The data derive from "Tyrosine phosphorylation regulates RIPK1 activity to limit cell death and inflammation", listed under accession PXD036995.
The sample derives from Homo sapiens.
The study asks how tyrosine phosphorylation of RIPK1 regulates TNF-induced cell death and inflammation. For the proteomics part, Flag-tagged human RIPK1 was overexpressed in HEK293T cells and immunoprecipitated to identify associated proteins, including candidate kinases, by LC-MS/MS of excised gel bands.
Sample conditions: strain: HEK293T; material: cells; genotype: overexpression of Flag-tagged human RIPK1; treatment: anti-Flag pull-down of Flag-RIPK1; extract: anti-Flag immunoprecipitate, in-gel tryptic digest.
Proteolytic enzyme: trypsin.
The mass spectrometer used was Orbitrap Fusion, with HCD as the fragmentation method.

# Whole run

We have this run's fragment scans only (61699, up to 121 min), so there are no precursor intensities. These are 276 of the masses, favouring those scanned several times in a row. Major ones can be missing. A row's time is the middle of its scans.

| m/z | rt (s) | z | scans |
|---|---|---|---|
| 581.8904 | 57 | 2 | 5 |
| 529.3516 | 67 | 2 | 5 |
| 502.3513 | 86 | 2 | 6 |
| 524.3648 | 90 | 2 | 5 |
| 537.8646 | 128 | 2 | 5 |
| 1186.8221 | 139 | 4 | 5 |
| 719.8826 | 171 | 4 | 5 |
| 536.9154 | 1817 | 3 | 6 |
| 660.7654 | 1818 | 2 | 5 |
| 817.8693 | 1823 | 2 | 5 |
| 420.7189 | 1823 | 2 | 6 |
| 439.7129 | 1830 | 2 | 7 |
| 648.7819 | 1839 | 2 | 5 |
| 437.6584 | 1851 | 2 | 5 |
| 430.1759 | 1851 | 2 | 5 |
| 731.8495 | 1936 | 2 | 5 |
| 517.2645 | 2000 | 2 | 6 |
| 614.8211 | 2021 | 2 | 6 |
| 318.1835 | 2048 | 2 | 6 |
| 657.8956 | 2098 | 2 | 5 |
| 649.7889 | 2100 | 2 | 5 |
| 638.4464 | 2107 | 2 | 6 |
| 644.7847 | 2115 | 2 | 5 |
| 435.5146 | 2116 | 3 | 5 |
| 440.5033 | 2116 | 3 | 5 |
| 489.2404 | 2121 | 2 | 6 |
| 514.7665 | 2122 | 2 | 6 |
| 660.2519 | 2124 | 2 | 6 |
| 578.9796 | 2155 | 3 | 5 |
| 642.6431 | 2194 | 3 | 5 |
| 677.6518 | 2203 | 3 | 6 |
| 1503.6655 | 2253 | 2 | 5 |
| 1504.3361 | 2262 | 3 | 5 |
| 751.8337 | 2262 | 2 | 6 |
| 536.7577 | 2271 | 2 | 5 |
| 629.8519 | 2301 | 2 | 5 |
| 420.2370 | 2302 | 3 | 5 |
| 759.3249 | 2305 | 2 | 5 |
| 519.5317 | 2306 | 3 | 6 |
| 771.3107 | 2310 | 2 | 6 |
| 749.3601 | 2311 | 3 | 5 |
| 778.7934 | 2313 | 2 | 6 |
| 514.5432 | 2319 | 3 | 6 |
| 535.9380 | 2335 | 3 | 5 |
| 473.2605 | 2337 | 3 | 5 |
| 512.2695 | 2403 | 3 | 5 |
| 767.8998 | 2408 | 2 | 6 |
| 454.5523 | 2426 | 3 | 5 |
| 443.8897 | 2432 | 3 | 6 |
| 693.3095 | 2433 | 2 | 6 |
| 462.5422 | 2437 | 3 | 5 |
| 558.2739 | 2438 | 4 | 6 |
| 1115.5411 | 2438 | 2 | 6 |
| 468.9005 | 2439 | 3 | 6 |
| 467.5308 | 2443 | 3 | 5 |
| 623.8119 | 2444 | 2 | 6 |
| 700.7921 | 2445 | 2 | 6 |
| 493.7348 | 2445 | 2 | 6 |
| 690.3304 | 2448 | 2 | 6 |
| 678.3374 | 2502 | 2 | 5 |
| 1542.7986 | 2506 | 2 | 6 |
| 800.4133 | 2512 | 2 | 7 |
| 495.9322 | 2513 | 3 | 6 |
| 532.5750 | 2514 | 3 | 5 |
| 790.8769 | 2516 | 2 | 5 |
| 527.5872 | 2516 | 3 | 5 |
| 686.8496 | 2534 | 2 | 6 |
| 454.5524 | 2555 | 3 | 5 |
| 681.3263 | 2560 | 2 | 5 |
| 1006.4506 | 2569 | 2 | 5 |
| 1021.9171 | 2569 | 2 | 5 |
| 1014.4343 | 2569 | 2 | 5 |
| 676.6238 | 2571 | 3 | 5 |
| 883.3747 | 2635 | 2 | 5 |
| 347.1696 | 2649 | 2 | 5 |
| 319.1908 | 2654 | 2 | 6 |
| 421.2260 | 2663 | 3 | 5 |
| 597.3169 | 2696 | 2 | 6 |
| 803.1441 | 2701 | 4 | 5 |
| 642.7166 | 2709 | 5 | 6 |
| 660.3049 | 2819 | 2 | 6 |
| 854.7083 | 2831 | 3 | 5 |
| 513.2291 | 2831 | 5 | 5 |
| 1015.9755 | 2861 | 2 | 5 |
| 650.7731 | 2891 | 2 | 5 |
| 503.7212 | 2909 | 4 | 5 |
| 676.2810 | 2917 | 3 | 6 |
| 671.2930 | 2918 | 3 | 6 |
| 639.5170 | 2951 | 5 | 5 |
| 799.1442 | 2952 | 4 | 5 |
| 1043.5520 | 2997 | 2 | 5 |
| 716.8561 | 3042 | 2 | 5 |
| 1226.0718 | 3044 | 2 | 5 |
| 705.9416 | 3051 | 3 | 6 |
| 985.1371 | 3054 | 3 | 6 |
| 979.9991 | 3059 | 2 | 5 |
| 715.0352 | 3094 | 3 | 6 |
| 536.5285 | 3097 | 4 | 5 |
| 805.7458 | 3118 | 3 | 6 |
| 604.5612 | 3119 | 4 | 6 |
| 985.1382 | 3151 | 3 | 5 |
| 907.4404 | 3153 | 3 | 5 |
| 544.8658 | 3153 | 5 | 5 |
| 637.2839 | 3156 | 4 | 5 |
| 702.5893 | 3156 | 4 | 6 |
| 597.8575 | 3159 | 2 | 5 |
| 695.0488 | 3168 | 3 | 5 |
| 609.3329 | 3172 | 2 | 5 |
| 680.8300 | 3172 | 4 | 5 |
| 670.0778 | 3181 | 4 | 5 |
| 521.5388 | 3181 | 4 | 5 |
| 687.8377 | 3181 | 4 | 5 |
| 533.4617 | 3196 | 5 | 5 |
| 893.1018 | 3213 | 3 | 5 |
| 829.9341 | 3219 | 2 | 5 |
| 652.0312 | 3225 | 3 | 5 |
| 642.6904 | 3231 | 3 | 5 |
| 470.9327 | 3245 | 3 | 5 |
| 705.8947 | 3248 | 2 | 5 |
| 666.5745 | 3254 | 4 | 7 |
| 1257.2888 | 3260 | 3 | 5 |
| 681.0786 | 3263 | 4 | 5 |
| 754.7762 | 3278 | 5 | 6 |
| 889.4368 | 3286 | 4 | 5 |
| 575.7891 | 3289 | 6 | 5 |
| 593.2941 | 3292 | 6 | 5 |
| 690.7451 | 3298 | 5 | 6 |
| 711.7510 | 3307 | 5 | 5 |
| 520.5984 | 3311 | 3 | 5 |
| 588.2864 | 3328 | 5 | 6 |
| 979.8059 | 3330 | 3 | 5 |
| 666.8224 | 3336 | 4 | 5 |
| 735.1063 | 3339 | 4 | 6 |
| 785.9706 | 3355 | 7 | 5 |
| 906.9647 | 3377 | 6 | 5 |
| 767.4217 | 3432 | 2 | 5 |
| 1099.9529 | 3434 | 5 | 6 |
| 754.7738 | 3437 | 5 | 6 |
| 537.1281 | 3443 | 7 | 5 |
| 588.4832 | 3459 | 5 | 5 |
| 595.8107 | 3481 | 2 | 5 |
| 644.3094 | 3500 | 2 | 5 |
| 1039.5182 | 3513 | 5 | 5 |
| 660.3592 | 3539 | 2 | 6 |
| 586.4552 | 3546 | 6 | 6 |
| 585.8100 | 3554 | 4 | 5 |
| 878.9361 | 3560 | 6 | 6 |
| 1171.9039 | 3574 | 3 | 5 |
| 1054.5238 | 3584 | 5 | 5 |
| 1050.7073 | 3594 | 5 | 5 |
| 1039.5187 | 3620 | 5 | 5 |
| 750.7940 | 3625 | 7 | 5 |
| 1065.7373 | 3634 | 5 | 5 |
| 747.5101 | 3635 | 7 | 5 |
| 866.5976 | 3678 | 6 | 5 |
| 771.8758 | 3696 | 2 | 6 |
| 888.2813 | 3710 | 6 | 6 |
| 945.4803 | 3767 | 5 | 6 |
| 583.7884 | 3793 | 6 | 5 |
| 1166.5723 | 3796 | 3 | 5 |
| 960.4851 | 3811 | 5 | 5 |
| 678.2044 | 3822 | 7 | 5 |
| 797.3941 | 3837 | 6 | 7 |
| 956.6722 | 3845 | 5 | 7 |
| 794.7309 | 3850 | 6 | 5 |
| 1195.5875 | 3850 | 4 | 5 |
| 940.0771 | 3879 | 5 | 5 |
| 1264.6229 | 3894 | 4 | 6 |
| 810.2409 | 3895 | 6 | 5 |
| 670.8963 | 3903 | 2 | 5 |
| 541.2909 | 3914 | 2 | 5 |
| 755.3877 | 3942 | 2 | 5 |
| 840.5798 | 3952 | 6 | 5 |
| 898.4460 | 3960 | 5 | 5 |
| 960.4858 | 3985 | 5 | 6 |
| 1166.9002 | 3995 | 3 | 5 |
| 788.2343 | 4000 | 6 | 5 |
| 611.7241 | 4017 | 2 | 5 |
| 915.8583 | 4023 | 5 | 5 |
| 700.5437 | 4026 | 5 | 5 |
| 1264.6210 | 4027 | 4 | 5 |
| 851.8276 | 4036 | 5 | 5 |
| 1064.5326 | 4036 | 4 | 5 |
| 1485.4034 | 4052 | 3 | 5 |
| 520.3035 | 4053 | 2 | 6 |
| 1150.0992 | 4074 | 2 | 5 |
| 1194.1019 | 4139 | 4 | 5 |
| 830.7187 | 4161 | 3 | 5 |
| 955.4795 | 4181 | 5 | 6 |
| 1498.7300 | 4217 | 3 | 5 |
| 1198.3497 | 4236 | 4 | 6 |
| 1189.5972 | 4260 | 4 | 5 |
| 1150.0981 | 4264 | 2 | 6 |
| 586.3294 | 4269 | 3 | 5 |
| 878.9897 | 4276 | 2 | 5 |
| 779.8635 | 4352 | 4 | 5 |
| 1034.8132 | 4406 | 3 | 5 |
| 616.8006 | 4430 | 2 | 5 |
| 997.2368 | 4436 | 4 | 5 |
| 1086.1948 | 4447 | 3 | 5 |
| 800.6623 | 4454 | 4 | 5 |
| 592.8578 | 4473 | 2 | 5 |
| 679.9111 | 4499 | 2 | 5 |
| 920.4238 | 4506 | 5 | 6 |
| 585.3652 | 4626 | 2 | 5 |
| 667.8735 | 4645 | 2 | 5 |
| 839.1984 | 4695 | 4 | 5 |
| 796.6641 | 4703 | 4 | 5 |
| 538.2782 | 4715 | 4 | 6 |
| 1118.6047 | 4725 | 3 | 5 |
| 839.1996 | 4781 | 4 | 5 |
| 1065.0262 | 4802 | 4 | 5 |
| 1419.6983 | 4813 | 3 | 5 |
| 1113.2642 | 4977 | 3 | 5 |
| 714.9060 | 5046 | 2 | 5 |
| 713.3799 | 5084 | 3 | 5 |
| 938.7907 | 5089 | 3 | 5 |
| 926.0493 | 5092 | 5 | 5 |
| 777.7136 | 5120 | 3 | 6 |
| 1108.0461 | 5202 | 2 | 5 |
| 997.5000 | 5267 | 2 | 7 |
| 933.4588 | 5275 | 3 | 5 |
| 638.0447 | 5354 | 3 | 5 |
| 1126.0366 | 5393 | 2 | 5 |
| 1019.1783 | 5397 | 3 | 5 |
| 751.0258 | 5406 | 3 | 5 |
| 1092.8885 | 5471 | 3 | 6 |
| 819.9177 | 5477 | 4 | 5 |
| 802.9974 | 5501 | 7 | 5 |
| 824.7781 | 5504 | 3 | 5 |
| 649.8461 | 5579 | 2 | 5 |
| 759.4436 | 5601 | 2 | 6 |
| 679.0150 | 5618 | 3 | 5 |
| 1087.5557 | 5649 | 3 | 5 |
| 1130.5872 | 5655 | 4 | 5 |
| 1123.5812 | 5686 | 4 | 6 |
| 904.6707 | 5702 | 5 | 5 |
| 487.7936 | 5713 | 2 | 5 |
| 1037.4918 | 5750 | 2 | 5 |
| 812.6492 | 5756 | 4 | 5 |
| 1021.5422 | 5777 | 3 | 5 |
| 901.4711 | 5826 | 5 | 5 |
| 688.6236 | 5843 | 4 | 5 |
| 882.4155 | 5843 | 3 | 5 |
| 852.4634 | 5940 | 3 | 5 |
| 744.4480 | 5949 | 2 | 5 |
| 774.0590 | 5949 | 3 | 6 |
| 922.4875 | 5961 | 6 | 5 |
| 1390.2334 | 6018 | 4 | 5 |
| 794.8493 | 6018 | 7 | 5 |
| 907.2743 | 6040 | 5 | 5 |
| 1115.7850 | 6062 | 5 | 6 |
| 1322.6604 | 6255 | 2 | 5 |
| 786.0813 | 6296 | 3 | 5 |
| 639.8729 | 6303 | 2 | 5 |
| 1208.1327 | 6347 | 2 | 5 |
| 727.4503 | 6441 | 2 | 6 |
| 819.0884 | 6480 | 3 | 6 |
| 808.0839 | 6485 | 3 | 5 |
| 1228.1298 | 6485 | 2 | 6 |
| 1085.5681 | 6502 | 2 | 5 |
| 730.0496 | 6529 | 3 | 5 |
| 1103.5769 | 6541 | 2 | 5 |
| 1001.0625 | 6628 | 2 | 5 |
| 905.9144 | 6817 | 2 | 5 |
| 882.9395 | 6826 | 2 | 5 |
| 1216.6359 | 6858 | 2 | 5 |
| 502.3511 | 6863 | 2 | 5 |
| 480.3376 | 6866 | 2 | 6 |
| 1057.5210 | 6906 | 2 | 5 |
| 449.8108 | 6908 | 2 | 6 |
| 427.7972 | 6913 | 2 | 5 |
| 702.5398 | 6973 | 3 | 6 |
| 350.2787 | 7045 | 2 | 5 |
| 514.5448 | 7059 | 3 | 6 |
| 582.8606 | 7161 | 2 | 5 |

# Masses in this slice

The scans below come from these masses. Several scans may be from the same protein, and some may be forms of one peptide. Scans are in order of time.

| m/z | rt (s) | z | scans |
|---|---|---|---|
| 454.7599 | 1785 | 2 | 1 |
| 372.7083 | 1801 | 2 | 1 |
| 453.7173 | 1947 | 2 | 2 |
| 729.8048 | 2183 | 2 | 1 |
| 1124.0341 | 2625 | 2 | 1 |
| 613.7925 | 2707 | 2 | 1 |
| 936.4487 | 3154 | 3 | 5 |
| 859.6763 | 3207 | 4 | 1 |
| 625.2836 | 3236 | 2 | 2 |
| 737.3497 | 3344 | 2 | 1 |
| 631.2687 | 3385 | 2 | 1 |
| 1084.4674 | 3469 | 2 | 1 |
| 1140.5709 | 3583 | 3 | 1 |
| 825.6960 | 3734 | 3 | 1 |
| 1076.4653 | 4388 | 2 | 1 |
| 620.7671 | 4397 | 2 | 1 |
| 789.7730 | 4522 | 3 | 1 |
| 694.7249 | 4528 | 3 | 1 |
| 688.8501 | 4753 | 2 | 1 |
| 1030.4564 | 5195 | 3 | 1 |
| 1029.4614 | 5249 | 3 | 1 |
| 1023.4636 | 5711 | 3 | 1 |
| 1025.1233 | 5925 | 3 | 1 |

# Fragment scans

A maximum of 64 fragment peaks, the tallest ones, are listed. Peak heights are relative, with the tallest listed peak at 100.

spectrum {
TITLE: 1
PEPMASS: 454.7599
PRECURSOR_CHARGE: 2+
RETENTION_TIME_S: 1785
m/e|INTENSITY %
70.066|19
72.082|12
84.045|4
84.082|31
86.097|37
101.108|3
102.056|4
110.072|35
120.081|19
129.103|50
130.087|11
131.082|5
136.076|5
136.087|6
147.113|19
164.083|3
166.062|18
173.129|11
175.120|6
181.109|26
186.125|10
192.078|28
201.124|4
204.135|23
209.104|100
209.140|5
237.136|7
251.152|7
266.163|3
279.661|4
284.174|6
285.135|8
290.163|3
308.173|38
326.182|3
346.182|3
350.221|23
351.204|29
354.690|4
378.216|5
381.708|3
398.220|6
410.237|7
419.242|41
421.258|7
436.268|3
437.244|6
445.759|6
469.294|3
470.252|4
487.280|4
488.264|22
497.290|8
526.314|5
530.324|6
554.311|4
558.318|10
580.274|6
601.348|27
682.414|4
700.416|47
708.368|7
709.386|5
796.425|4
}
Top hit: AHVLHFGK
P(correct): 0.99
Could also be: -
Marked peaks:
- 209.104: b2
- 129.103: y1-18
- 700.416: y6
- 419.242: y7(2+)
- 308.173: b3
- 86.097: imm. L/I
- 110.072: imm. H
- 84.082: imm. K-17
- 351.204: y3
- 601.348: y5
- 181.109: a2
- 204.135: y2
- 350.221: internal HVL
- 488.264: y4
- 147.113: y1
- 120.081: imm. F
- 72.082: imm. V
- 130.087: y1-17
- 186.125: y2-18
- 558.318: b5
- 285.135: internal HF
- 497.290: internal VLHF
- 421.258: b4
- 251.152: internal LH
- 237.136: internal HV
- 530.324: a5
- 445.759: precursor-18(2+)
- 398.220: internal LHF
- 209.140: internal HV-28
- 279.661: b5(2+)
- 470.252: y4-18
- 487.280: internal HVLH
- 101.108: imm. K
- 290.163: b3-18
- 381.708: b7(2+)

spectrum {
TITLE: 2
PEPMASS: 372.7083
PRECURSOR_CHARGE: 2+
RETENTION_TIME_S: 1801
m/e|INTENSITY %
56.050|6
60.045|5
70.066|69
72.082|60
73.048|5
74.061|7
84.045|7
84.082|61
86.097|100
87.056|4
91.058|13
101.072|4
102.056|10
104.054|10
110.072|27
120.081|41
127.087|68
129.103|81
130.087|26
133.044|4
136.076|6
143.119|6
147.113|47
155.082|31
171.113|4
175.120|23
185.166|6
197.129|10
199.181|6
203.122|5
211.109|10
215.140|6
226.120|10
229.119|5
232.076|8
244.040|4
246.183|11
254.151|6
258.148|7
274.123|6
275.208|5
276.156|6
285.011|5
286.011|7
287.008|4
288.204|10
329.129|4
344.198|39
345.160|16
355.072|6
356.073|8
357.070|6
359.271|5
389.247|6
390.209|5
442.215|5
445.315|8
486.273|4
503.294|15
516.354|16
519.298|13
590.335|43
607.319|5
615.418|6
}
Top hit: GPAC[+57.0215]LVK
P(correct): 0.99
Could also be: -
Marked peaks:
- 86.097: imm. L/I
- 129.103: y1-18
- 70.066: imm. P
- 127.087: a2
- 84.082: imm. K-17
- 72.082: imm. V
- 147.113: y1
- 590.335: y5
- 344.198: y6(2+)
- 155.082: b2
- 130.087: y1-17
- 345.160: internal AC[+57.0215]L
- 519.298: y4
- 246.183: y2
- 226.120: b3
- 232.076: internal AC[+57.0215]
- 274.123: internal C[+57.0215]L
- 442.215: internal PAC[+57.0215]L
- 359.271: y3
- 133.044: imm. C(cam)
- 329.129: internal PAC[+57.0215]

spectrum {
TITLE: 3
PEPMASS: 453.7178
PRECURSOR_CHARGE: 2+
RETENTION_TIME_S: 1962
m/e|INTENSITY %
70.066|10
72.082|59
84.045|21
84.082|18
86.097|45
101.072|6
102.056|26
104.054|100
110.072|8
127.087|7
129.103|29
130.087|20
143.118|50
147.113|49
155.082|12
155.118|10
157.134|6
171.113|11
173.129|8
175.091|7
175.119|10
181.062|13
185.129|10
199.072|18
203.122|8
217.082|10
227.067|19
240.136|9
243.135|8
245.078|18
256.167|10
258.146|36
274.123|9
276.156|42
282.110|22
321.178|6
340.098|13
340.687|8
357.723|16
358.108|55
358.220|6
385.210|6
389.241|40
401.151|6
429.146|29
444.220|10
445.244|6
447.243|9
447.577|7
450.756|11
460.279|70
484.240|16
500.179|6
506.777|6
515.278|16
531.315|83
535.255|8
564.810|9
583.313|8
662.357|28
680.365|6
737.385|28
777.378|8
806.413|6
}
Top hit: EDMAALEK
P(correct): 0.99
Could also be: -
Marked peaks:
- 104.054: imm. M
- 531.315: y5
- 460.279: y4
- 358.108: b3-18
- 147.113: y1
- 86.097: imm. L/I
- 276.156: y2
- 389.241: y3
- 258.146: y2-18
- 429.146: b4-18
- 129.103: y1-18
- 662.357: y6
- 102.056: a1
- 84.045: imm. E-18
- 130.087: y1-17
- 227.067: b2-18
- 84.082: imm. K-17
- 245.078: b2
- 217.082: a2
- 256.167: internal AAL
- 185.129: internal AL
- 274.123: internal MAA
- 777.378: y7
- 243.135: internal LE
- 500.179: b5-18
- 157.134: internal AL-28
- 385.210: internal AALE
Probably mixed in: GIGPVYSSK [z=2] - b2 171.113, y3 321.178, y4 484.240, y5 583.313, y6 680.365, y7 737.385

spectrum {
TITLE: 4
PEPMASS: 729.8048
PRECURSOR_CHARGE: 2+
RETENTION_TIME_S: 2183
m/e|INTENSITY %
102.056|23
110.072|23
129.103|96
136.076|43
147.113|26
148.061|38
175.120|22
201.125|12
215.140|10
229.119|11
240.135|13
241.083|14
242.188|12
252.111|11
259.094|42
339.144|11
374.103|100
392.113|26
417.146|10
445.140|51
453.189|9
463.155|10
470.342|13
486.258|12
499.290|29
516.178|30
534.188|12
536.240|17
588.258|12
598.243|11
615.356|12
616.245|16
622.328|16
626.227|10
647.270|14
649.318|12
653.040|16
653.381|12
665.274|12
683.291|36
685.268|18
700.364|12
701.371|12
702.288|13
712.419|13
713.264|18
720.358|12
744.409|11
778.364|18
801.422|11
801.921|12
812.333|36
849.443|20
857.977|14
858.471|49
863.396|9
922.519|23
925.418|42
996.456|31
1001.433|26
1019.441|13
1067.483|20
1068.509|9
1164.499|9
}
Top hit: EDM[+15.9949]AALEKDYEE
P(correct): 0.99
Could also be: -
Marked peaks:
- 374.103: b3-18
- 445.140: b4-18
- 136.076: imm. Y
- 925.418: y7
- 259.094: y2-18
- 148.061: y1
- 812.333: y6
- 683.291: y5
- 996.456: y8
- 516.178: b5-18
- 392.113: b3
- 1001.433: b9-18
- 102.056: a1
- 1067.483: y9
- 536.240: internal EKDY
- 647.270: b6
- 1019.441: b9
- 486.258: internal LEKD
- 665.274: y11(2+)
- 534.188: b5
- 463.155: b4
- 1164.499: b10-18

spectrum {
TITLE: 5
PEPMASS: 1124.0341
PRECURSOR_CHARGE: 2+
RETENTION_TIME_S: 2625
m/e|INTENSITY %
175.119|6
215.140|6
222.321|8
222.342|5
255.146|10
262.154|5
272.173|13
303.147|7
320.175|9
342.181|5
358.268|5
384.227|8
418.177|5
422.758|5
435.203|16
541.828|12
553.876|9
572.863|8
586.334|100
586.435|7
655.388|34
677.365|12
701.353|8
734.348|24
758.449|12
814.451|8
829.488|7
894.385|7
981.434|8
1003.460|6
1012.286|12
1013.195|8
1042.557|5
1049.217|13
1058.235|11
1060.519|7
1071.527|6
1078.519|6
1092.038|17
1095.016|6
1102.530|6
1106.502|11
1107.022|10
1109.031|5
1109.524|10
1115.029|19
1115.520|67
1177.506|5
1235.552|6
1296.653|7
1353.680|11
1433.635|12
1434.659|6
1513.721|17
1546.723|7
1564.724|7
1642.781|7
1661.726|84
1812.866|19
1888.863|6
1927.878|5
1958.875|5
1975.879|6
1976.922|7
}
Top hit: YRDVAEC[+57.0215]GPQQELDLNSPR
P(correct): 0.99
Could also be: -
Marked peaks:
- 586.334: y5
- 1661.726: b14
- 1115.520: precursor-17(2+)
- 734.348: b6
- 1115.029: precursor-18(2+)
- 1812.866: y16
- 1513.721: y13
- 435.203: b3
- 272.173: y2
- 1433.635: b12
- 1353.680: y12
- 255.146: y2-17
- 320.175: b2
- 814.451: y7
- 701.353: y6
- 1296.653: y11
- 894.385: b7
- 1642.781: y14
- 303.147: b2-17
- 1546.723: b13
- 1975.879: b17
- 175.119: y1
- 1071.527: y9
- 1888.863: b16
- 1927.878: y17
- 1958.875: b17-17
- 418.177: b3-17
- 342.181: y3-17

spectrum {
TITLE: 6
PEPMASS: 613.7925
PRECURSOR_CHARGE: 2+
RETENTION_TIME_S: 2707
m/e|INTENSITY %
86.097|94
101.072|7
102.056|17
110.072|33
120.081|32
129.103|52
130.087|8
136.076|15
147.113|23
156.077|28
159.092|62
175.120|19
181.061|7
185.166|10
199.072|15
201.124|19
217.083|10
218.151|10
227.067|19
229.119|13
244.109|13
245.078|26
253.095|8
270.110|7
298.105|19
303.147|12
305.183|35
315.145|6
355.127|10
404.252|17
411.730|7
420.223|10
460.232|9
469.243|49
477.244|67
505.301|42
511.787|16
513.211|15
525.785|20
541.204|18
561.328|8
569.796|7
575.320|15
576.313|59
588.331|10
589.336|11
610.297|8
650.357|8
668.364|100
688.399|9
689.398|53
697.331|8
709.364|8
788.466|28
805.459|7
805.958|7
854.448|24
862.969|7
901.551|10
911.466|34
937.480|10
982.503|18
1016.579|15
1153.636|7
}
Top hit: EDAGWYTVSAK
P(correct): 0.99
Could also be: -
Marked peaks:
- 668.364: y6
- 159.092: imm. W
- 129.103: y1-18
- 505.301: y5
- 305.183: y3
- 911.466: y8
- 245.078: b2
- 854.448: y7
- 147.113: y1
- 227.067: b2-18
- 201.124: y2-17
- 298.105: b3-18
- 982.503: y9
- 541.204: b5-18
- 102.056: a1
- 404.252: y4
- 136.076: imm. Y
- 218.151: y2
- 355.127: b4-18
- 217.083: a2
- 650.357: y6-18
- 130.087: y1-17
- 315.145: internal AGW
Probably mixed in: LDKSQIHDIVLVGGSTR [z=3] - y1 175.120, b2 229.119, y4 420.223, y5 477.244, y6 576.313, y7 689.398, y8 788.466, y9 901.551, b8 937.480, y10 1016.579, y11 1153.636

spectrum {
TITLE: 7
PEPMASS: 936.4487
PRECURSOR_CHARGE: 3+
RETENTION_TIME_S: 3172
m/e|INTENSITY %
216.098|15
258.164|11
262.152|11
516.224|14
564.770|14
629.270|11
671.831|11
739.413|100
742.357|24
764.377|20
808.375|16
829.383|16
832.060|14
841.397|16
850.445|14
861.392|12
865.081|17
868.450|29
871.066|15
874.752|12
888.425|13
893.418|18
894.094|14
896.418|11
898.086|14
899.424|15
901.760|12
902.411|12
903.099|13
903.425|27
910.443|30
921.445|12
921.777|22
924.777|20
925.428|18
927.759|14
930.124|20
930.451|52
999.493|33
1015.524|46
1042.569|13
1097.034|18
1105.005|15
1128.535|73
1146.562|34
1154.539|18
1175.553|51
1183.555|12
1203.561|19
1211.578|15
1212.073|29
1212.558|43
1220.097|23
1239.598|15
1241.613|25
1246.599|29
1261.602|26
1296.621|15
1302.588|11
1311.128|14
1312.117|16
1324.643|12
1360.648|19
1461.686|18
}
Top hit: AYHEQLSVAEITNAC[+57.0215]FEPANQM[+57.0215]VK
P(correct): 0.15
Could also be: AYHEQLSVAEITNAC[+57.0215]FE[+57.0215]PANQMVK (0.15); AYHEQLSVAEITNAC[+57.0215]FEPANQMVK[+57.0215] (0.10)
Marked peaks for the leading candidate:
- 1128.535: b10
- 930.451: precursor-18(3+)
- 999.493: b9
- 910.443: b8-18
- 1241.613: b11
- 742.357: b6
- 764.377: b14(2+)
- 829.383: b7
- 564.770: b10(2+)
- 1324.643: b12-18
- 896.418: y15-17(2+)
- 671.831: b12(2+)
- 629.270: b5

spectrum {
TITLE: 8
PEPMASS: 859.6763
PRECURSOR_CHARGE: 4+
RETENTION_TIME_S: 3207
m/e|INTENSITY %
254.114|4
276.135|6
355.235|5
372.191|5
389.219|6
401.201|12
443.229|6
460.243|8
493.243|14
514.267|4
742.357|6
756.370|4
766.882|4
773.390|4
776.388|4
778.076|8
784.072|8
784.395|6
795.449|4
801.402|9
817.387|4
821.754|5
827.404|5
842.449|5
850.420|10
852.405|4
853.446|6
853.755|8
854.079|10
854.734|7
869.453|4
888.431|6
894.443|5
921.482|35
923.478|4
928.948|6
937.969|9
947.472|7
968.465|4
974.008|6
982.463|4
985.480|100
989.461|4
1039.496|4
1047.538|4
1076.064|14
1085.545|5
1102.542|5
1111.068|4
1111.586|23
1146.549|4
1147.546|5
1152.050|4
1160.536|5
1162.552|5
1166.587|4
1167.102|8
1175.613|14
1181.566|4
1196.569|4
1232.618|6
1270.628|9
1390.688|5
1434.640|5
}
Top hit: QFIAAQNLGPASGHGTPASSPSSSSLPSPM[+15.9949]SPTPR
P(correct): 0.60
Could also be: -
Marked peaks:
- 985.480: y9
- 921.482: y9-64
- 1111.586: b11
- 493.243: y9(2+)
- 401.201: y7(2+)
- 801.402: y7
- 937.969: b20-18(2+)
- 888.431: y8
- 443.229: b4-17
- 389.219: b3
- 276.135: b2
- 372.191: b3-17
- 894.443: b19-18(2+)
- 869.453: b8-17
- 514.267: b5-17
- 756.370: b7-17
- 766.882: b16-18(2+)
- 773.390: b7

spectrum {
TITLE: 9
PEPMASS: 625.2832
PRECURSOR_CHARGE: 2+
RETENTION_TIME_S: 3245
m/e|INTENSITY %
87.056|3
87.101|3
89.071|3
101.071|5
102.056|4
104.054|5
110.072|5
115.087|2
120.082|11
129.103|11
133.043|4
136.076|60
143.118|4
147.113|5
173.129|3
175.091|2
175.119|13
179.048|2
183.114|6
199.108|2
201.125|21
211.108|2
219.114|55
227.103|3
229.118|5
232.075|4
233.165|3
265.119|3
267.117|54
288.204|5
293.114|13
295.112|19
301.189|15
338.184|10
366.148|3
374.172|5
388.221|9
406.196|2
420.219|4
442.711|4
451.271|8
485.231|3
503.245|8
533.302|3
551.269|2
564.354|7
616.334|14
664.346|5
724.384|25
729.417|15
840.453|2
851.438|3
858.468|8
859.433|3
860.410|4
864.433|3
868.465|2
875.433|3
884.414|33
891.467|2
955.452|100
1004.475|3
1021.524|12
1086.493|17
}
Top hit: YMAC[+57.0215]C[+57.0215]LLYR
P(correct): 0.99
Could also be: -
Marked peaks:
- 955.452: y7
- 136.076: imm. Y
- 267.117: a2
- 884.414: y6
- 724.384: y5
- 295.112: b2
- 1086.493: y8
- 175.119: y1
- 338.184: y2
- 451.271: y3
- 564.354: y4
- 104.054: imm. M
- 442.711: y6(2+)
- 133.043: imm. C(cam)
- 232.075: internal AC[+57.0215]
- 366.148: b3

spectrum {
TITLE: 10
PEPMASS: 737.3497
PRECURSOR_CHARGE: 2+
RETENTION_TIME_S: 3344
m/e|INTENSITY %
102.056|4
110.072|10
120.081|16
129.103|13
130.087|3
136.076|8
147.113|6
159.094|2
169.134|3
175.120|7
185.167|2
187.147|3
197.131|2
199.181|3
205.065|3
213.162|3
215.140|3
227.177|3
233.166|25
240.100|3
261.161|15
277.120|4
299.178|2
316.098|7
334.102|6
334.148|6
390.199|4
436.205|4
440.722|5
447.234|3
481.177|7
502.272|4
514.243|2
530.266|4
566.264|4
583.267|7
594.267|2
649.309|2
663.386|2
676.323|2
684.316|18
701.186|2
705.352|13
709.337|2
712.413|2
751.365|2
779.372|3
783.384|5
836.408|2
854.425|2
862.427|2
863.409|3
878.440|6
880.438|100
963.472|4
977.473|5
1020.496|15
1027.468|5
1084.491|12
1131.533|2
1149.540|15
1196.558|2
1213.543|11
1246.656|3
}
Top hit: IFEGM[+15.9949]PVTFTC[+57.0215]R
P(correct): 0.99
Could also be: -
Marked peaks:
- 880.438: y7
- 233.166: a2
- 684.316: y5
- 120.081: imm. F
- 261.161: b2
- 1149.540: y10-64
- 1020.496: b9-18
- 705.352: precursor-64(2+)
- 1084.491: y9
- 1213.543: y10
- 583.267: y4
- 481.177: internal FEGM[+15.9949]
- 175.120: y1
- 783.384: y6
- 1027.468: y8
- 440.722: y7(2+)
- 436.205: y3
- 277.120: internal FE
- 390.199: b3
- 963.472: y8-64
- 566.264: a5
- 530.266: b5-64
- 102.056: imm. E
- 205.065: internal GM[+15.9949]
- 169.134: internal PV-28
- 863.409: y7-17
- 514.243: y8(2+)
- 594.267: b5
- 862.427: y7-18
- 197.131: internal PV

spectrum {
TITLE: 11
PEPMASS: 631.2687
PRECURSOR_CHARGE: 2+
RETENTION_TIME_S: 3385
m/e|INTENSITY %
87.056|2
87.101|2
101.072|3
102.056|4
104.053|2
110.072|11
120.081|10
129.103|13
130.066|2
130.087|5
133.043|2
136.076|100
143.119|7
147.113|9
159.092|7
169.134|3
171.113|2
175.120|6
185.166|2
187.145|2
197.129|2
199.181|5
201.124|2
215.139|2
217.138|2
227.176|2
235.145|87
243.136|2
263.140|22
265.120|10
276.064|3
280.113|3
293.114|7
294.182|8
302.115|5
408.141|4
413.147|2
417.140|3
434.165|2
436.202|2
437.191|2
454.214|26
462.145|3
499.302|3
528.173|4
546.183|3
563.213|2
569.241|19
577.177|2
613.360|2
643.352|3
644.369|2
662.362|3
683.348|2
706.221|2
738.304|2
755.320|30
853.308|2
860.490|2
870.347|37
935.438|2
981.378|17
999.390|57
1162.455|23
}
Top hit: VYEDWDC[+57.0215]FK
P(correct): 0.99
Could also be: -
Marked peaks:
- 136.076: imm. Y
- 235.145: a2
- 999.390: y7
- 870.347: y6
- 755.320: y5
- 454.214: y3
- 1162.455: y8
- 263.140: b2
- 569.241: y4
- 981.378: y7-18
- 129.103: y1-18
- 265.120: internal YE-28
- 120.081: imm. F
- 147.113: y1
- 294.182: y2
- 159.092: imm. W
- 293.114: internal YE
- 130.087: y1-17
- 302.115: internal DW
- 408.141: internal YED
- 102.056: imm. E
- 546.183: internal EDWD
- 417.140: internal DWD
- 462.145: internal WDC[+57.0215]
- 276.064: internal DC[+57.0215]
- 577.177: internal DWDC[+57.0215]
- 436.202: y3-18
- 133.043: imm. C(cam)
- 437.191: y3-17

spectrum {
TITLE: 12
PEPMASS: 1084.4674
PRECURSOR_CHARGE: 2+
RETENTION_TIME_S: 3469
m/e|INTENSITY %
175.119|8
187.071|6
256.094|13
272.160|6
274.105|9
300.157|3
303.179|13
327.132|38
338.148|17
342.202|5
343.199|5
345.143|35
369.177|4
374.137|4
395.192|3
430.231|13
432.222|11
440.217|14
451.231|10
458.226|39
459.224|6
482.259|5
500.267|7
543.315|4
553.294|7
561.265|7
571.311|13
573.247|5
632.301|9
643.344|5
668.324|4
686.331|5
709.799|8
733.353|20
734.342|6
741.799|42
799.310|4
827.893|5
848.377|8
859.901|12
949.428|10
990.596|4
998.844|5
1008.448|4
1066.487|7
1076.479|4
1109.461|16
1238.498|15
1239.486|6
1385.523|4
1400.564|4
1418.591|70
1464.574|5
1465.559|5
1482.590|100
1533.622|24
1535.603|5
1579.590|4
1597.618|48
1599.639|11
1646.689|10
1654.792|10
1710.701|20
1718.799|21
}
Top hit: DASALLDPM[+15.9949]EC[+57.0215]TDTAEEQR
P(correct): 0.99
Could also be: -
Marked peaks:
- 1482.590: y12
- 1418.591: y12-64
- 1597.618: y13
- 741.799: y12(2+)
- 458.226: b5
- 327.132: b4-18
- 345.143: b4
- 1533.622: y13-64
- 1710.701: y14
- 733.353: y6
- 1109.461: y9
- 1238.498: y10
- 440.217: b5-18
- 430.231: a5
- 256.094: b3-18
- 571.311: b6
- 303.179: y2
- 432.222: y3
- 949.428: y8
- 274.105: b3
- 632.301: y5
- 709.799: y12-64(2+)
- 175.119: y1
- 848.377: y7
- 561.265: y4
- 187.071: b2
- 272.160: internal SAL
- 342.202: internal LLD
- 1465.559: y12-17
- 1464.574: y12-18
- 343.199: internal ASAL
- 543.315: a6
- 799.310: y13(2+)
- 374.137: internal PM[+15.9949]E
- 668.324: b7-18

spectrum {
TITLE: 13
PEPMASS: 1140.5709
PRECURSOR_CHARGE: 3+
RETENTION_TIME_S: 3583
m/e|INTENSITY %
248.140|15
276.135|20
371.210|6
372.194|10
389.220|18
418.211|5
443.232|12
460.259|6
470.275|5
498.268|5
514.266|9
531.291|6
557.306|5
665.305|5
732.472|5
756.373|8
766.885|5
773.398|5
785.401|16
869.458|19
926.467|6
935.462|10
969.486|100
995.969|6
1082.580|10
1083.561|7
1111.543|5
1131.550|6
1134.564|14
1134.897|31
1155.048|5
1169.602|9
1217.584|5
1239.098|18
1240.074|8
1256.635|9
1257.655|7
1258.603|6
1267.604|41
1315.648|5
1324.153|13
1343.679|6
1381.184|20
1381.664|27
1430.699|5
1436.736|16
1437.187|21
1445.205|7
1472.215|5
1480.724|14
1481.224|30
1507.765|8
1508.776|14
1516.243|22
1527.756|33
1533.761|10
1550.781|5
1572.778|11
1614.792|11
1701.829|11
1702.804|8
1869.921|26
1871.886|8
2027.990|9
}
Top hit: QFIAAQNLGPASGHGTPASSPSSSSLPSPMSPTPR
P(correct): 0.99
Could also be: -
Marked peaks:
- 969.486: y9
- 1267.604: y27(2+)
- 1527.756: y15
- 1134.897: precursor-17(3+)
- 1481.224: y31(2+) M+1
- 1869.921: y19
- 1516.243: y32(2+)
- 1381.184: y29(2+)
- 276.135: b2
- 869.458: b8-17
- 1239.098: y26(2+)
- 389.220: b3
- 785.401: y7
- 248.140: a2
- 1480.724: y31(2+)
- 1134.564: precursor-18(3+)
- 1324.153: y28(2+)
- 443.232: b4-17
- 1614.792: y16
- 1701.829: y17
- 1572.778: y33(2+)
- 372.194: b3-17
- 935.462: y19(2+)
- 1533.761: b16-17
- 1082.580: y10
- 514.266: b5-17
- 1256.635: y12
- 1169.602: y11
- 2027.990: y21
- 756.373: b7-17
- 1445.205: y30(2+)
- 531.291: b5
- 371.210: b3-18
- 1343.679: y13
- 460.259: b4
- 926.467: b9-17
- 1258.603: y27-18(2+)
- 1550.781: b16
- 1315.648: y28-17(2+)
- 470.275: y4
- 1155.048: y24(2+)
- 1472.215: y31-17(2+)
- 1111.543: y23(2+)
- 557.306: y5
- 773.398: b7
- 766.885: b16-18(2+)
- 1430.699: y14
- 1217.584: b26-17(2+)

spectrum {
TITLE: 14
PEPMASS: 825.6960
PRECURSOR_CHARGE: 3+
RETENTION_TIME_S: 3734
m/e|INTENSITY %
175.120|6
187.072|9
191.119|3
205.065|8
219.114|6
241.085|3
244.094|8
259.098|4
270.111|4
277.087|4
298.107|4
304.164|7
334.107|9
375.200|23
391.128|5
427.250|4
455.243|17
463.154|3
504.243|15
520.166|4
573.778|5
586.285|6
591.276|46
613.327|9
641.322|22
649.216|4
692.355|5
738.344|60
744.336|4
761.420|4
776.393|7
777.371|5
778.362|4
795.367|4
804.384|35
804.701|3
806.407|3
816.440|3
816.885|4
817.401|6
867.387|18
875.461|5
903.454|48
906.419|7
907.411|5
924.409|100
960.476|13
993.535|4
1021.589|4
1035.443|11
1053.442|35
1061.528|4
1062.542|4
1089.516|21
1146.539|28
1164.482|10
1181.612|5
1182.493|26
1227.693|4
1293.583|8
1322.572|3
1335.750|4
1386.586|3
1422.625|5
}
Top hit: AFVHWYVGEGM[+15.9949]EEGEFSEARE
P(correct): 0.99
Could also be: -
Marked peaks:
- 924.409: y8
- 738.344: y6
- 903.454: b7
- 591.276: y5
- 804.384: b6
- 1053.442: y9
- 1146.539: b10
- 1182.493: y10
- 375.200: y3
- 641.322: b5
- 1089.516: b9
- 867.387: y7
- 455.243: b4
- 504.243: y4
- 960.476: b8
- 1035.443: y9-18
- 187.072: internal GE
- 334.107: internal EGM[+15.9949]
- 613.327: a5
- 205.065: internal GM[+15.9949]
- 244.094: internal GEG
- 1293.583: b11
- 776.393: a6
- 304.164: y2
- 219.114: b2
- 875.461: a7
- 391.128: internal GEGM[+15.9949]
- 573.778: b10(2+)
- 1422.625: b12
- 277.087: internal M[+15.9949]E
- 1061.528: a9
- 427.250: a4
- 463.154: internal EGM[+15.9949]E
- 191.119: a2

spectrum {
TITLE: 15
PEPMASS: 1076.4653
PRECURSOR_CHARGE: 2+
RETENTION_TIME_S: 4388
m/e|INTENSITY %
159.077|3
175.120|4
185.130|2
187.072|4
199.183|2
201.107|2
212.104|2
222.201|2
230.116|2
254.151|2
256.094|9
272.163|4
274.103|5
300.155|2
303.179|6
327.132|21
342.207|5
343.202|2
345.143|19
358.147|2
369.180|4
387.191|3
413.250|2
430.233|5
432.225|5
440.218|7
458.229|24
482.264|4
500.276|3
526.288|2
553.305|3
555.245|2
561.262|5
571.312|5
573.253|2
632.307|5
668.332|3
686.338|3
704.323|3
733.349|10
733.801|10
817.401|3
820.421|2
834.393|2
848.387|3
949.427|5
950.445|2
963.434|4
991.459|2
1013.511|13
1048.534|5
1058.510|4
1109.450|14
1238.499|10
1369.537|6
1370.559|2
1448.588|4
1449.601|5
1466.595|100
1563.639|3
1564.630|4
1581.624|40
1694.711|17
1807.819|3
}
Compared with scan 12, the neutral mass is about 16.00 Da lighter. Recurring here: that scan's y3, y4, y5, y6, y7, y8, y9 and y10. Moved by the same mass, divided by the ion's charge: scan 12's y12 to 1466.595, y12(2+) to 733.801, y13 to 1581.624, y14 to 1694.711.
Top hit: DASALLDPMEC[+57.0215]TDTAEEQR
P(correct): 0.99
Could also be: -
Marked peaks:
- 1466.595: y12
- 1581.624: y13
- 458.229: b5
- 327.132: b4-18
- 345.143: b4
- 1694.711: y14
- 1109.450: y9
- 733.349: y6
- 733.801: y12(2+)
- 1238.499: y10
- 256.094: b3-18
- 440.218: b5-18
- 1369.537: y11
- 303.179: y2
- 632.307: y5
- 432.225: y3
- 571.312: b6
- 430.233: a5
- 274.103: b3
- 949.427: y8
- 561.262: y4
- 342.207: internal LLD
- 1449.601: y12-18 M+1
- 1448.588: y12-18
- 175.120: y1
- 187.072: b2
- 272.163: internal SAL
- 553.305: b6-18
- 848.387: y7
- 668.332: b7-18
- 686.338: b7
- 159.077: a2
- 185.130: internal AL
- 358.147: internal PME
- 212.104: internal ASA-18
- 254.151: internal SAL-18
- 343.202: internal ASAL
- 230.116: internal ASA

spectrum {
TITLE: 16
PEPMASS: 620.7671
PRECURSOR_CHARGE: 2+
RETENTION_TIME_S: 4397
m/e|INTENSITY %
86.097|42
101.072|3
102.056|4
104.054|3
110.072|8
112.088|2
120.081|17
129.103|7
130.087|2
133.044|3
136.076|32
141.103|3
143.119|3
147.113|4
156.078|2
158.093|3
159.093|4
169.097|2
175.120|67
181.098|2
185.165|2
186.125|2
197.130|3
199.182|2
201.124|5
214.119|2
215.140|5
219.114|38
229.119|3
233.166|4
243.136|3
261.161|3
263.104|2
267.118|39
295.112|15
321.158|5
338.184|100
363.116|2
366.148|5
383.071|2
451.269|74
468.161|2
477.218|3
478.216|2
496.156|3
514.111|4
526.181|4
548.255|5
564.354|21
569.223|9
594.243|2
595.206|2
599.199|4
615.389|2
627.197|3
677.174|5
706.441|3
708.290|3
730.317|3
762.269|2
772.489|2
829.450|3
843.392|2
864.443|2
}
Compared with scan 9, the neutral mass is about 9.03 Da lighter. The peaks in common include scan 9's b2, b3, y1, y2, y3 and y4.
Top hit: YMAC[+57.0215]C[+47.9847]LLYR
P(correct): 0.90
Could also be: -
Marked peaks:
- 338.184: y2
- 451.269: y3
- 175.120: y1
- 86.097: imm. L/I
- 267.118: a2
- 136.076: imm. Y
- 564.354: y4
- 295.112: b2
- 366.148: b3
- 677.174: b5
- 321.158: y2-17
- 526.181: b4
- 514.111: internal MAC[+57.0215]C[+47.9847]
- 496.156: internal AC[+57.0215]C[+47.9847]L
- 158.093: y1-17
- 104.054: imm. M
- 133.044: imm. C(cam)
- 363.116: internal MAC[+57.0215]
- 383.071: internal AC[+57.0215]C[+47.9847]
- 112.088: imm. R-17

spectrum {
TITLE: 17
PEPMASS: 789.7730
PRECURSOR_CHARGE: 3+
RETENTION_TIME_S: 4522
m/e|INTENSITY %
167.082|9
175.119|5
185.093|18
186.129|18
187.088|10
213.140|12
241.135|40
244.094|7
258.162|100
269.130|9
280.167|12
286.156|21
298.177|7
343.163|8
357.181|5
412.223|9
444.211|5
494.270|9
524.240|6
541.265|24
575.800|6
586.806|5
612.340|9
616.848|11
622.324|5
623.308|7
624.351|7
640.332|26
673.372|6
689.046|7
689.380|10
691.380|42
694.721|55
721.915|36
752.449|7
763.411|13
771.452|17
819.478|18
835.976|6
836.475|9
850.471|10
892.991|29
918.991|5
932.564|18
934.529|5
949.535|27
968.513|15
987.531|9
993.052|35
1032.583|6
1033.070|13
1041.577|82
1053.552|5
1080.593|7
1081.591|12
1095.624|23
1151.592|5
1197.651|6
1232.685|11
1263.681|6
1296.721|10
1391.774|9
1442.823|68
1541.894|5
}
Top hit: WVPSLNEVPLHYLKPNSFVK
P(correct): 0.99
Could also be: -
Marked peaks:
- 258.162: a2
- 1041.577: y18(2+)
- 1442.823: y12
- 694.721: y18(3+)
- 691.380: y6
- 721.915: y12(2+)
- 993.052: y17(2+)
- 892.991: y15(2+)
- 949.535: y16(2+)
- 640.332: internal PSLNEV
- 541.265: internal PSLNE
- 1095.624: y9
- 286.156: b2
- 819.478: y7
- 932.564: y8
- 185.093: internal PS
- 771.452: y13(2+)
- 1033.070: y18-17(2+)
- 280.167: internal PSL-18
- 1232.685: y10
- 616.848: y10(2+)
- 412.223: internal PSLN
- 836.475: y14(2+) M+1
- 167.082: internal PS-18
- 343.163: internal NEV
- 298.177: internal PSL
- 624.351: internal PLHYL
- 752.449: internal PLHYLK
- 244.094: internal NE
- 835.976: y14(2+)
- 673.372: y6-18
- 1541.894: y13
- 444.211: internal SLNE
- 357.181: internal LNE

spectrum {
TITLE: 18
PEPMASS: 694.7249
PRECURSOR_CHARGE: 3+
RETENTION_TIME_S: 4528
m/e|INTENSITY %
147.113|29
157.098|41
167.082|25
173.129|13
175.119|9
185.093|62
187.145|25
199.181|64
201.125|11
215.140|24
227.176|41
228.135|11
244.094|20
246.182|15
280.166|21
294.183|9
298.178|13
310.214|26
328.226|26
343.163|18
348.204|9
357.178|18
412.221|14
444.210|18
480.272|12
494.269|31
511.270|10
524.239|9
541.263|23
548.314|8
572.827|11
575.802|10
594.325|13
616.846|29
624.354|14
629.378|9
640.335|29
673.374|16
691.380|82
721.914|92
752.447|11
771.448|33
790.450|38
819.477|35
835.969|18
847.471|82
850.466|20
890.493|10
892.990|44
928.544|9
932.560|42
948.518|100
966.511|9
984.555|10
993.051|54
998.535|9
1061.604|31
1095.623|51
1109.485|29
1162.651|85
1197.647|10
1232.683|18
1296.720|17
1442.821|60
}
Against scan 17, the neutral mass is about 285.14 Da lighter. The peaks in common include scan 17's y10, y10(2+), y12, y12(2+), y13(2+), y14(2+), y15(2+) and y17(2+).
Top hit: PSLNEVPLHYLKPNSFVK
P(correct): 0.99
Could also be: -
Marked peaks:
- 721.914: y12(2+)
- 691.380: y6
- 185.093: b2
- 1442.821: y12
- 993.051: y17(2+)
- 1095.623: y9
- 892.990: y15(2+)
- 932.560: y8
- 157.098: a2
- 819.477: y7
- 771.448: y13(2+)
- 494.269: b9(2+)
- 616.846: y10(2+)
- 640.335: b6
- 147.113: y1
- 310.214: internal VPL
- 167.082: b2-18
- 541.263: b5
- 280.166: b3-18
- 850.466: b8
- 244.094: internal NE
- 835.969: y14(2+)
- 444.210: internal SLNE
- 343.163: internal NEV
- 357.178: internal LNE
- 1232.683: y10
- 246.182: y2
- 624.354: internal PLHYL
- 412.221: b4
- 173.129: internal SL-28
- 298.178: b3
- 594.325: y5
- 752.447: internal PLHYLK
- 201.125: internal SL
- 228.135: internal LN
- 511.270: internal PLHY
- 575.802: b10(2+)
- 524.239: b5-17
- 348.204: internal PLH
- 548.314: y9(2+)

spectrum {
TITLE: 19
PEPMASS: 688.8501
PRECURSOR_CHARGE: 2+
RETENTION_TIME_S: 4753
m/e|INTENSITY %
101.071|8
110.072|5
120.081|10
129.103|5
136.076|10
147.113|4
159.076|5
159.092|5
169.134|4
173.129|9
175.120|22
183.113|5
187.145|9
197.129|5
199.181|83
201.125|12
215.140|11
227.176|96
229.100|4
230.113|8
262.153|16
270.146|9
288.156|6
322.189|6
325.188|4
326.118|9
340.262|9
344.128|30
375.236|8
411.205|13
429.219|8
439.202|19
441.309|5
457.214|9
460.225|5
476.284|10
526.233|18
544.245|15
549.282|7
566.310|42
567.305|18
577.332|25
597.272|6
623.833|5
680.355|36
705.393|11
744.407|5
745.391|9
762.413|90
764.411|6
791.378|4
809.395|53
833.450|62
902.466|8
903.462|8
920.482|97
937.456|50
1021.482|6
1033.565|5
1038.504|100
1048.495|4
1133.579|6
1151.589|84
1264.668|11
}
Top hit: C[+39.9949]LSLSAGQTTLSR
P(correct): 0.70
Could also be: -
Marked peaks:
- 920.482: y9
- 762.413: y7
- 833.450: y8
- 344.128: b3
- 577.332: y5
- 175.120: y1
- 439.202: b4-18
- 526.233: b5-18
- 262.153: y2
- 544.245: b5
- 705.393: y6
- 476.284: y4
- 270.146: internal SLS-18
- 457.214: b4
- 326.118: b3-18
- 745.391: y7-17
- 101.071: imm. Q
- 375.236: y3
- 903.462: y9-17
- 902.466: y9-18
- 429.219: a4
- 288.156: internal SLS
- 597.272: b6-18
- 1033.565: y10
- 744.407: y7-18
- 229.100: a2

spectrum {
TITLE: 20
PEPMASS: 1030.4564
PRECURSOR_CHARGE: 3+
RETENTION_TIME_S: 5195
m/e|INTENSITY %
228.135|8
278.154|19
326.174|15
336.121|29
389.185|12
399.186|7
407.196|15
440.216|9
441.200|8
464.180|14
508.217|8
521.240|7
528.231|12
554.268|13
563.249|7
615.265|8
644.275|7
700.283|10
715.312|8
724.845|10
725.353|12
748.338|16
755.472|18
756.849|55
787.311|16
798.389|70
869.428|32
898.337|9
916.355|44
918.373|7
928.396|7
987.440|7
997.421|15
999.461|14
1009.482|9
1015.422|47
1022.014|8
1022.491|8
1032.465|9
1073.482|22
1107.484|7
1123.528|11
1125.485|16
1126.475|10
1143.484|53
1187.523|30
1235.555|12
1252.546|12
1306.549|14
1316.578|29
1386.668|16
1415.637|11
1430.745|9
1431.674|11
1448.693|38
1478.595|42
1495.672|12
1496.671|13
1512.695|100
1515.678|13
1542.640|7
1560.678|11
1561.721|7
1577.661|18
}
Top hit: SPVDESGDEVQYGDVPVENGM[+15.9949]APFFEMK
P(correct): 0.98
Could also be: -
Marked peaks:
- 1512.695: y13
- 798.389: y6
- 756.849: y13(2+)
- 1143.484: b11
- 1015.422: b10
- 916.355: b9
- 1478.595: b14
- 1448.693: y13-64
- 869.428: y7
- 1187.523: y10
- 1316.578: y11
- 336.121: internal YGD
- 1073.482: y9
- 278.154: y2
- 1577.661: b15
- 1125.485: b11-18
- 787.311: b8
- 748.338: y13-17(2+)
- 997.421: b10-18
- 407.196: y3
- 326.174: internal PVE
- 1306.549: b12
- 464.180: internal QYGD
- 554.268: y4
- 1496.671: y13-17 M+1
- 1495.672: y13-17
- 528.231: b5
- 389.185: y3-18
- 725.353: y13-64(2+) M+1
- 1415.637: y12
- 1123.528: y10-64
- 724.845: y13-64(2+)
- 898.337: b9-18
- 1009.482: y9-64
- 440.216: internal PVEN
- 228.135: internal VQ
- 441.200: internal PVDE
- 615.265: b6
- 521.240: internal PFFE
- 399.186: b4
- 644.275: internal PVENGM[+15.9949]

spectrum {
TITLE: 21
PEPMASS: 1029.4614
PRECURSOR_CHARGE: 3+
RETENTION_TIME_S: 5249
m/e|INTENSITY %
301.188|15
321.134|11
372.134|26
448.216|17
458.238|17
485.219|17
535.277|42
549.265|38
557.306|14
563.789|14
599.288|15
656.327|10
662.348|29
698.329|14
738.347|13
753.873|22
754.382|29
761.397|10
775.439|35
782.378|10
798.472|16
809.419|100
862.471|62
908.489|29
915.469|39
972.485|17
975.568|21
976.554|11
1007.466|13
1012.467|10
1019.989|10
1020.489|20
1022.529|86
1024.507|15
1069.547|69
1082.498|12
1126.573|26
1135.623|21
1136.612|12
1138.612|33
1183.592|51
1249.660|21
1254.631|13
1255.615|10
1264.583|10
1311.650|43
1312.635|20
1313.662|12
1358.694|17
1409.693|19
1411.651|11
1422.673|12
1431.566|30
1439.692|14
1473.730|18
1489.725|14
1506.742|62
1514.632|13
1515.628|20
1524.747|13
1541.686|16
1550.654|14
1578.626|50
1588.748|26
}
Top hit: VDYDFSYHQM[+15.9949]EFPC[+57.0215]NINVFITSEGR at M+2
P(correct): 0.85
Could also be: -
Marked peaks:
- 809.419: y7
- 1022.529: y9
- 1506.742: y13
- 1578.626: b12
- 549.265: y5
- 1431.566: b11
- 908.489: y8
- 662.348: y6
- 372.134: internal PC[+57.0215]N
- 753.873: y13(2+)
- 1249.660: y11
- 1135.623: y10
- 1515.628: b12-64 M+1
- 1409.693: y12
- 485.219: internal PC[+57.0215]NI
- 448.216: y4
- 1489.725: y13-17
- 698.329: internal PC[+57.0215]NINV
- 1514.632: b12-64
- 1007.466: precursor-64(3+)

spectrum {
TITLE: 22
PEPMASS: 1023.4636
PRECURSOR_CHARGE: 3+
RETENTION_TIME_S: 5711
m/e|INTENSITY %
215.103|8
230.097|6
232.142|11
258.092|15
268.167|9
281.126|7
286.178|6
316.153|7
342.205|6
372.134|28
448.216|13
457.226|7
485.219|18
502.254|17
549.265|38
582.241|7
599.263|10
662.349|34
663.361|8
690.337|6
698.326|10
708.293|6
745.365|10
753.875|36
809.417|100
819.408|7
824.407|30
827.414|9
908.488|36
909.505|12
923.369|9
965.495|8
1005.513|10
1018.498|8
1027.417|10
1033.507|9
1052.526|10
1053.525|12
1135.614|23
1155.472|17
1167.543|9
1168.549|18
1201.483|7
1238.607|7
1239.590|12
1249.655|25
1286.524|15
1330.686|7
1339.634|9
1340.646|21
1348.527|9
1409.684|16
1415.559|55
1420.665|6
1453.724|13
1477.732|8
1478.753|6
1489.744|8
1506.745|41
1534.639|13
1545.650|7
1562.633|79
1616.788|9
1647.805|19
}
Top hit: VDYDFSYHQMEFPC[+57.0215]NINVFITSEGR
P(correct): 0.99
Could also be: -
Marked peaks:
- 809.417: y7
- 1562.633: b12
- 1415.559: b11
- 1506.745: y13
- 549.265: y5
- 753.875: y13(2+)
- 908.488: y8
- 662.349: y6
- 372.134: internal PC[+57.0215]N
- 1249.655: y11
- 1135.614: y10
- 485.219: internal PC[+57.0215]NI
- 1155.472: b9
- 1409.684: y12
- 1286.524: b10
- 258.092: internal PC[+57.0215]
- 448.216: y4
- 1534.639: a12
- 232.142: y2
- 1027.417: b8
- 599.263: internal PC[+57.0215]NIN
- 1005.513: y9-17
- 745.365: y13-17(2+)
- 827.414: y14(2+)
- 215.103: b2
- 708.293: b11(2+)
- 230.097: internal PC[+57.0215]-28

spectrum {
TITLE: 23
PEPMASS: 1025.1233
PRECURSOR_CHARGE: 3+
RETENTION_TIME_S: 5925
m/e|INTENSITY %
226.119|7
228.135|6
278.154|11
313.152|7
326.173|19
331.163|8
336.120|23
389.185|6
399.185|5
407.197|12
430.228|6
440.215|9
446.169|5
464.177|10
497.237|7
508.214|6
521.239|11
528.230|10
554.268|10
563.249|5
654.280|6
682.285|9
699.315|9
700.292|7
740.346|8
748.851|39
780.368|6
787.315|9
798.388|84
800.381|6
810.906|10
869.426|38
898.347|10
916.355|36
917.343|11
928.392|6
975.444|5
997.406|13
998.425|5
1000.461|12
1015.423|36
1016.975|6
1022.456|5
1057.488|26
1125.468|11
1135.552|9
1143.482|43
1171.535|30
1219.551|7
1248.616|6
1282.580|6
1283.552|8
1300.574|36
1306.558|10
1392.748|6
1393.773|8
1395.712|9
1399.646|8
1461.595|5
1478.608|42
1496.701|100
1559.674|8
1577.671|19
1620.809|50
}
Relative to scan 20, this peptide measures about 16.00 Da lighter. The peaks in common include scan 20's b12, b14, b15, y2, y3, y4, y6 and y7. Shifted by that mass: scan 20's y9 to 1057.488, y10 to 1171.535, y11 to 1300.574, y12 to 1399.646, y13 to 1496.701.
Top hit: SPVDESGDEVQYGDVPVENGMAPFFEMK
P(correct): 0.98
Could also be: -
Marked peaks:
- 1496.701: y13
- 798.388: y6
- 1143.482: b11
- 1478.608: b14
- 748.851: y13(2+)
- 869.426: y7
- 1300.574: y11
- 916.355: b9
- 1015.423: b10
- 1171.535: y10
- 1057.488: y9
- 336.120: internal YGD
- 326.173: internal PVE
- 1577.671: b15
- 997.406: b10-18
- 407.197: y3
- 1000.461: y8
- 521.239: internal PFFE
- 1125.468: b11-18
- 278.154: y2
- 554.268: y4
- 528.230: b5
- 898.347: b9-18
- 464.177: internal QYGD
- 1306.558: b12
- 787.315: b8
- 440.215: internal PVEN
- 1283.552: y11-17
- 740.346: y13-17(2+)
- 1559.674: b15-18
- 1399.646: y12
- 497.237: internal PVENG
- 1282.580: y11-18
- 228.135: internal VQ
- 654.280: b7-18
- 780.368: y6-18
- 389.185: y3-18
- 399.185: b4
Probably mixed in: TTQVPQFILDDFIQNDR [z=2] - b3 331.163, b4 430.228, y8 1022.456, y13 1620.809

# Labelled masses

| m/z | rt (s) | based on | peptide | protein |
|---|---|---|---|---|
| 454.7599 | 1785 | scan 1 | AHVLHFGK | MCMBP |
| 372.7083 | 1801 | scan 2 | GPAC[+57.0215]LVK | MCMBP |
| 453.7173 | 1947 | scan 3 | EDMAALEK | TUBA1B (or a close relative) |
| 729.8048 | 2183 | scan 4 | EDM[+15.9949]AALEKDYEE | TUBA1B (or a close relative) |
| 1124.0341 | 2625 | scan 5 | YRDVAEC[+57.0215]GPQQELDLNSPR | MCMBP |
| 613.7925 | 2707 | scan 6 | EDAGWYTVSAK | PALLD |
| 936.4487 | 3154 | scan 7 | AYHEQLSVAEITNAC[+57.0215]FEPANQM[+57.0215]VK (only a guess) | TUBA1B (or a close relative), if the peptide is right |
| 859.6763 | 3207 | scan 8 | QFIAAQNLGPASGHGTPASSPSSSSLPSPM[+15.9949]SPTPR (uncertain) | PALLD, if the peptide is right |
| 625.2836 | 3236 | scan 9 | YMAC[+57.0215]C[+57.0215]LLYR | TUBA1B (or a close relative) |
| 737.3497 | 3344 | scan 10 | IFEGM[+15.9949]PVTFTC[+57.0215]R | PALLD |
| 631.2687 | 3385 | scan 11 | VYEDWDC[+57.0215]FK | MCMBP |
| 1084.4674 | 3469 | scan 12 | DASALLDPM[+15.9949]EC[+57.0215]TDTAEEQR | MCMBP |
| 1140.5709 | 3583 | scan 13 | QFIAAQNLGPASGHGTPASSPSSSSLPSPMSPTPR | PALLD |
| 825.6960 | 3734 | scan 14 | AFVHWYVGEGM[+15.9949]EEGEFSEARE | TUBA1B (or a close relative) |
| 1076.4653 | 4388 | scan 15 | DASALLDPMEC[+57.0215]TDTAEEQR | MCMBP |
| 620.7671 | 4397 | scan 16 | YMAC[+57.0215]C[+47.9847]LLYR | TUBA1B (or a close relative) |
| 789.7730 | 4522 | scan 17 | WVPSLNEVPLHYLKPNSFVK | MCMBP |
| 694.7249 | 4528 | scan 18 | PSLNEVPLHYLKPNSFVK | MCMBP |
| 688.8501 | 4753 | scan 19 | C[+39.9949]LSLSAGQTTLSR (uncertain) | MCMBP, if the peptide is right |
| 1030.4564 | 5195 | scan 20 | SPVDESGDEVQYGDVPVENGM[+15.9949]APFFEMK | PALLD |
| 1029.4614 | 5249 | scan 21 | VDYDFSYHQM[+15.9949]EFPC[+57.0215]NINVFITSEGR at M+2 | MCMBP |
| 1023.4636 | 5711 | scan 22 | VDYDFSYHQMEFPC[+57.0215]NINVFITSEGR | MCMBP |
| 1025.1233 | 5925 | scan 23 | SPVDESGDEVQYGDVPVENGMAPFFEMK | PALLD |

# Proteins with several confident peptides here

- Scans 1, 2, 5, 11, 12, 15, 17, 18, 21 and 22: 8 peptides of Mini-chromosome maintenance complex-binding protein (MCMBP, Q9BTE3). These scans cover residues 48-67, 94-120, 236-251, 277-295 and 488-512 of its 642 residues. Scan 19 may belong here too.
- Scans 3, 4, 9, 14 and 16: 4 peptides of Tubulin alpha-1B chain (TUBA1B, P68363). These scans cover residues 312-320 and 403-434 of its 451 residues. Each could also come from a close relative. Scan 7 may belong here too.
- Scans 6, 10, 13, 20 and 23: 4 peptides of Palladin (PALLD, Q8WX93). These scans cover residues 736-770, 979-1006, 1012-1023 and 1301-1311 of its 1383 residues. Scan 8 may belong here too.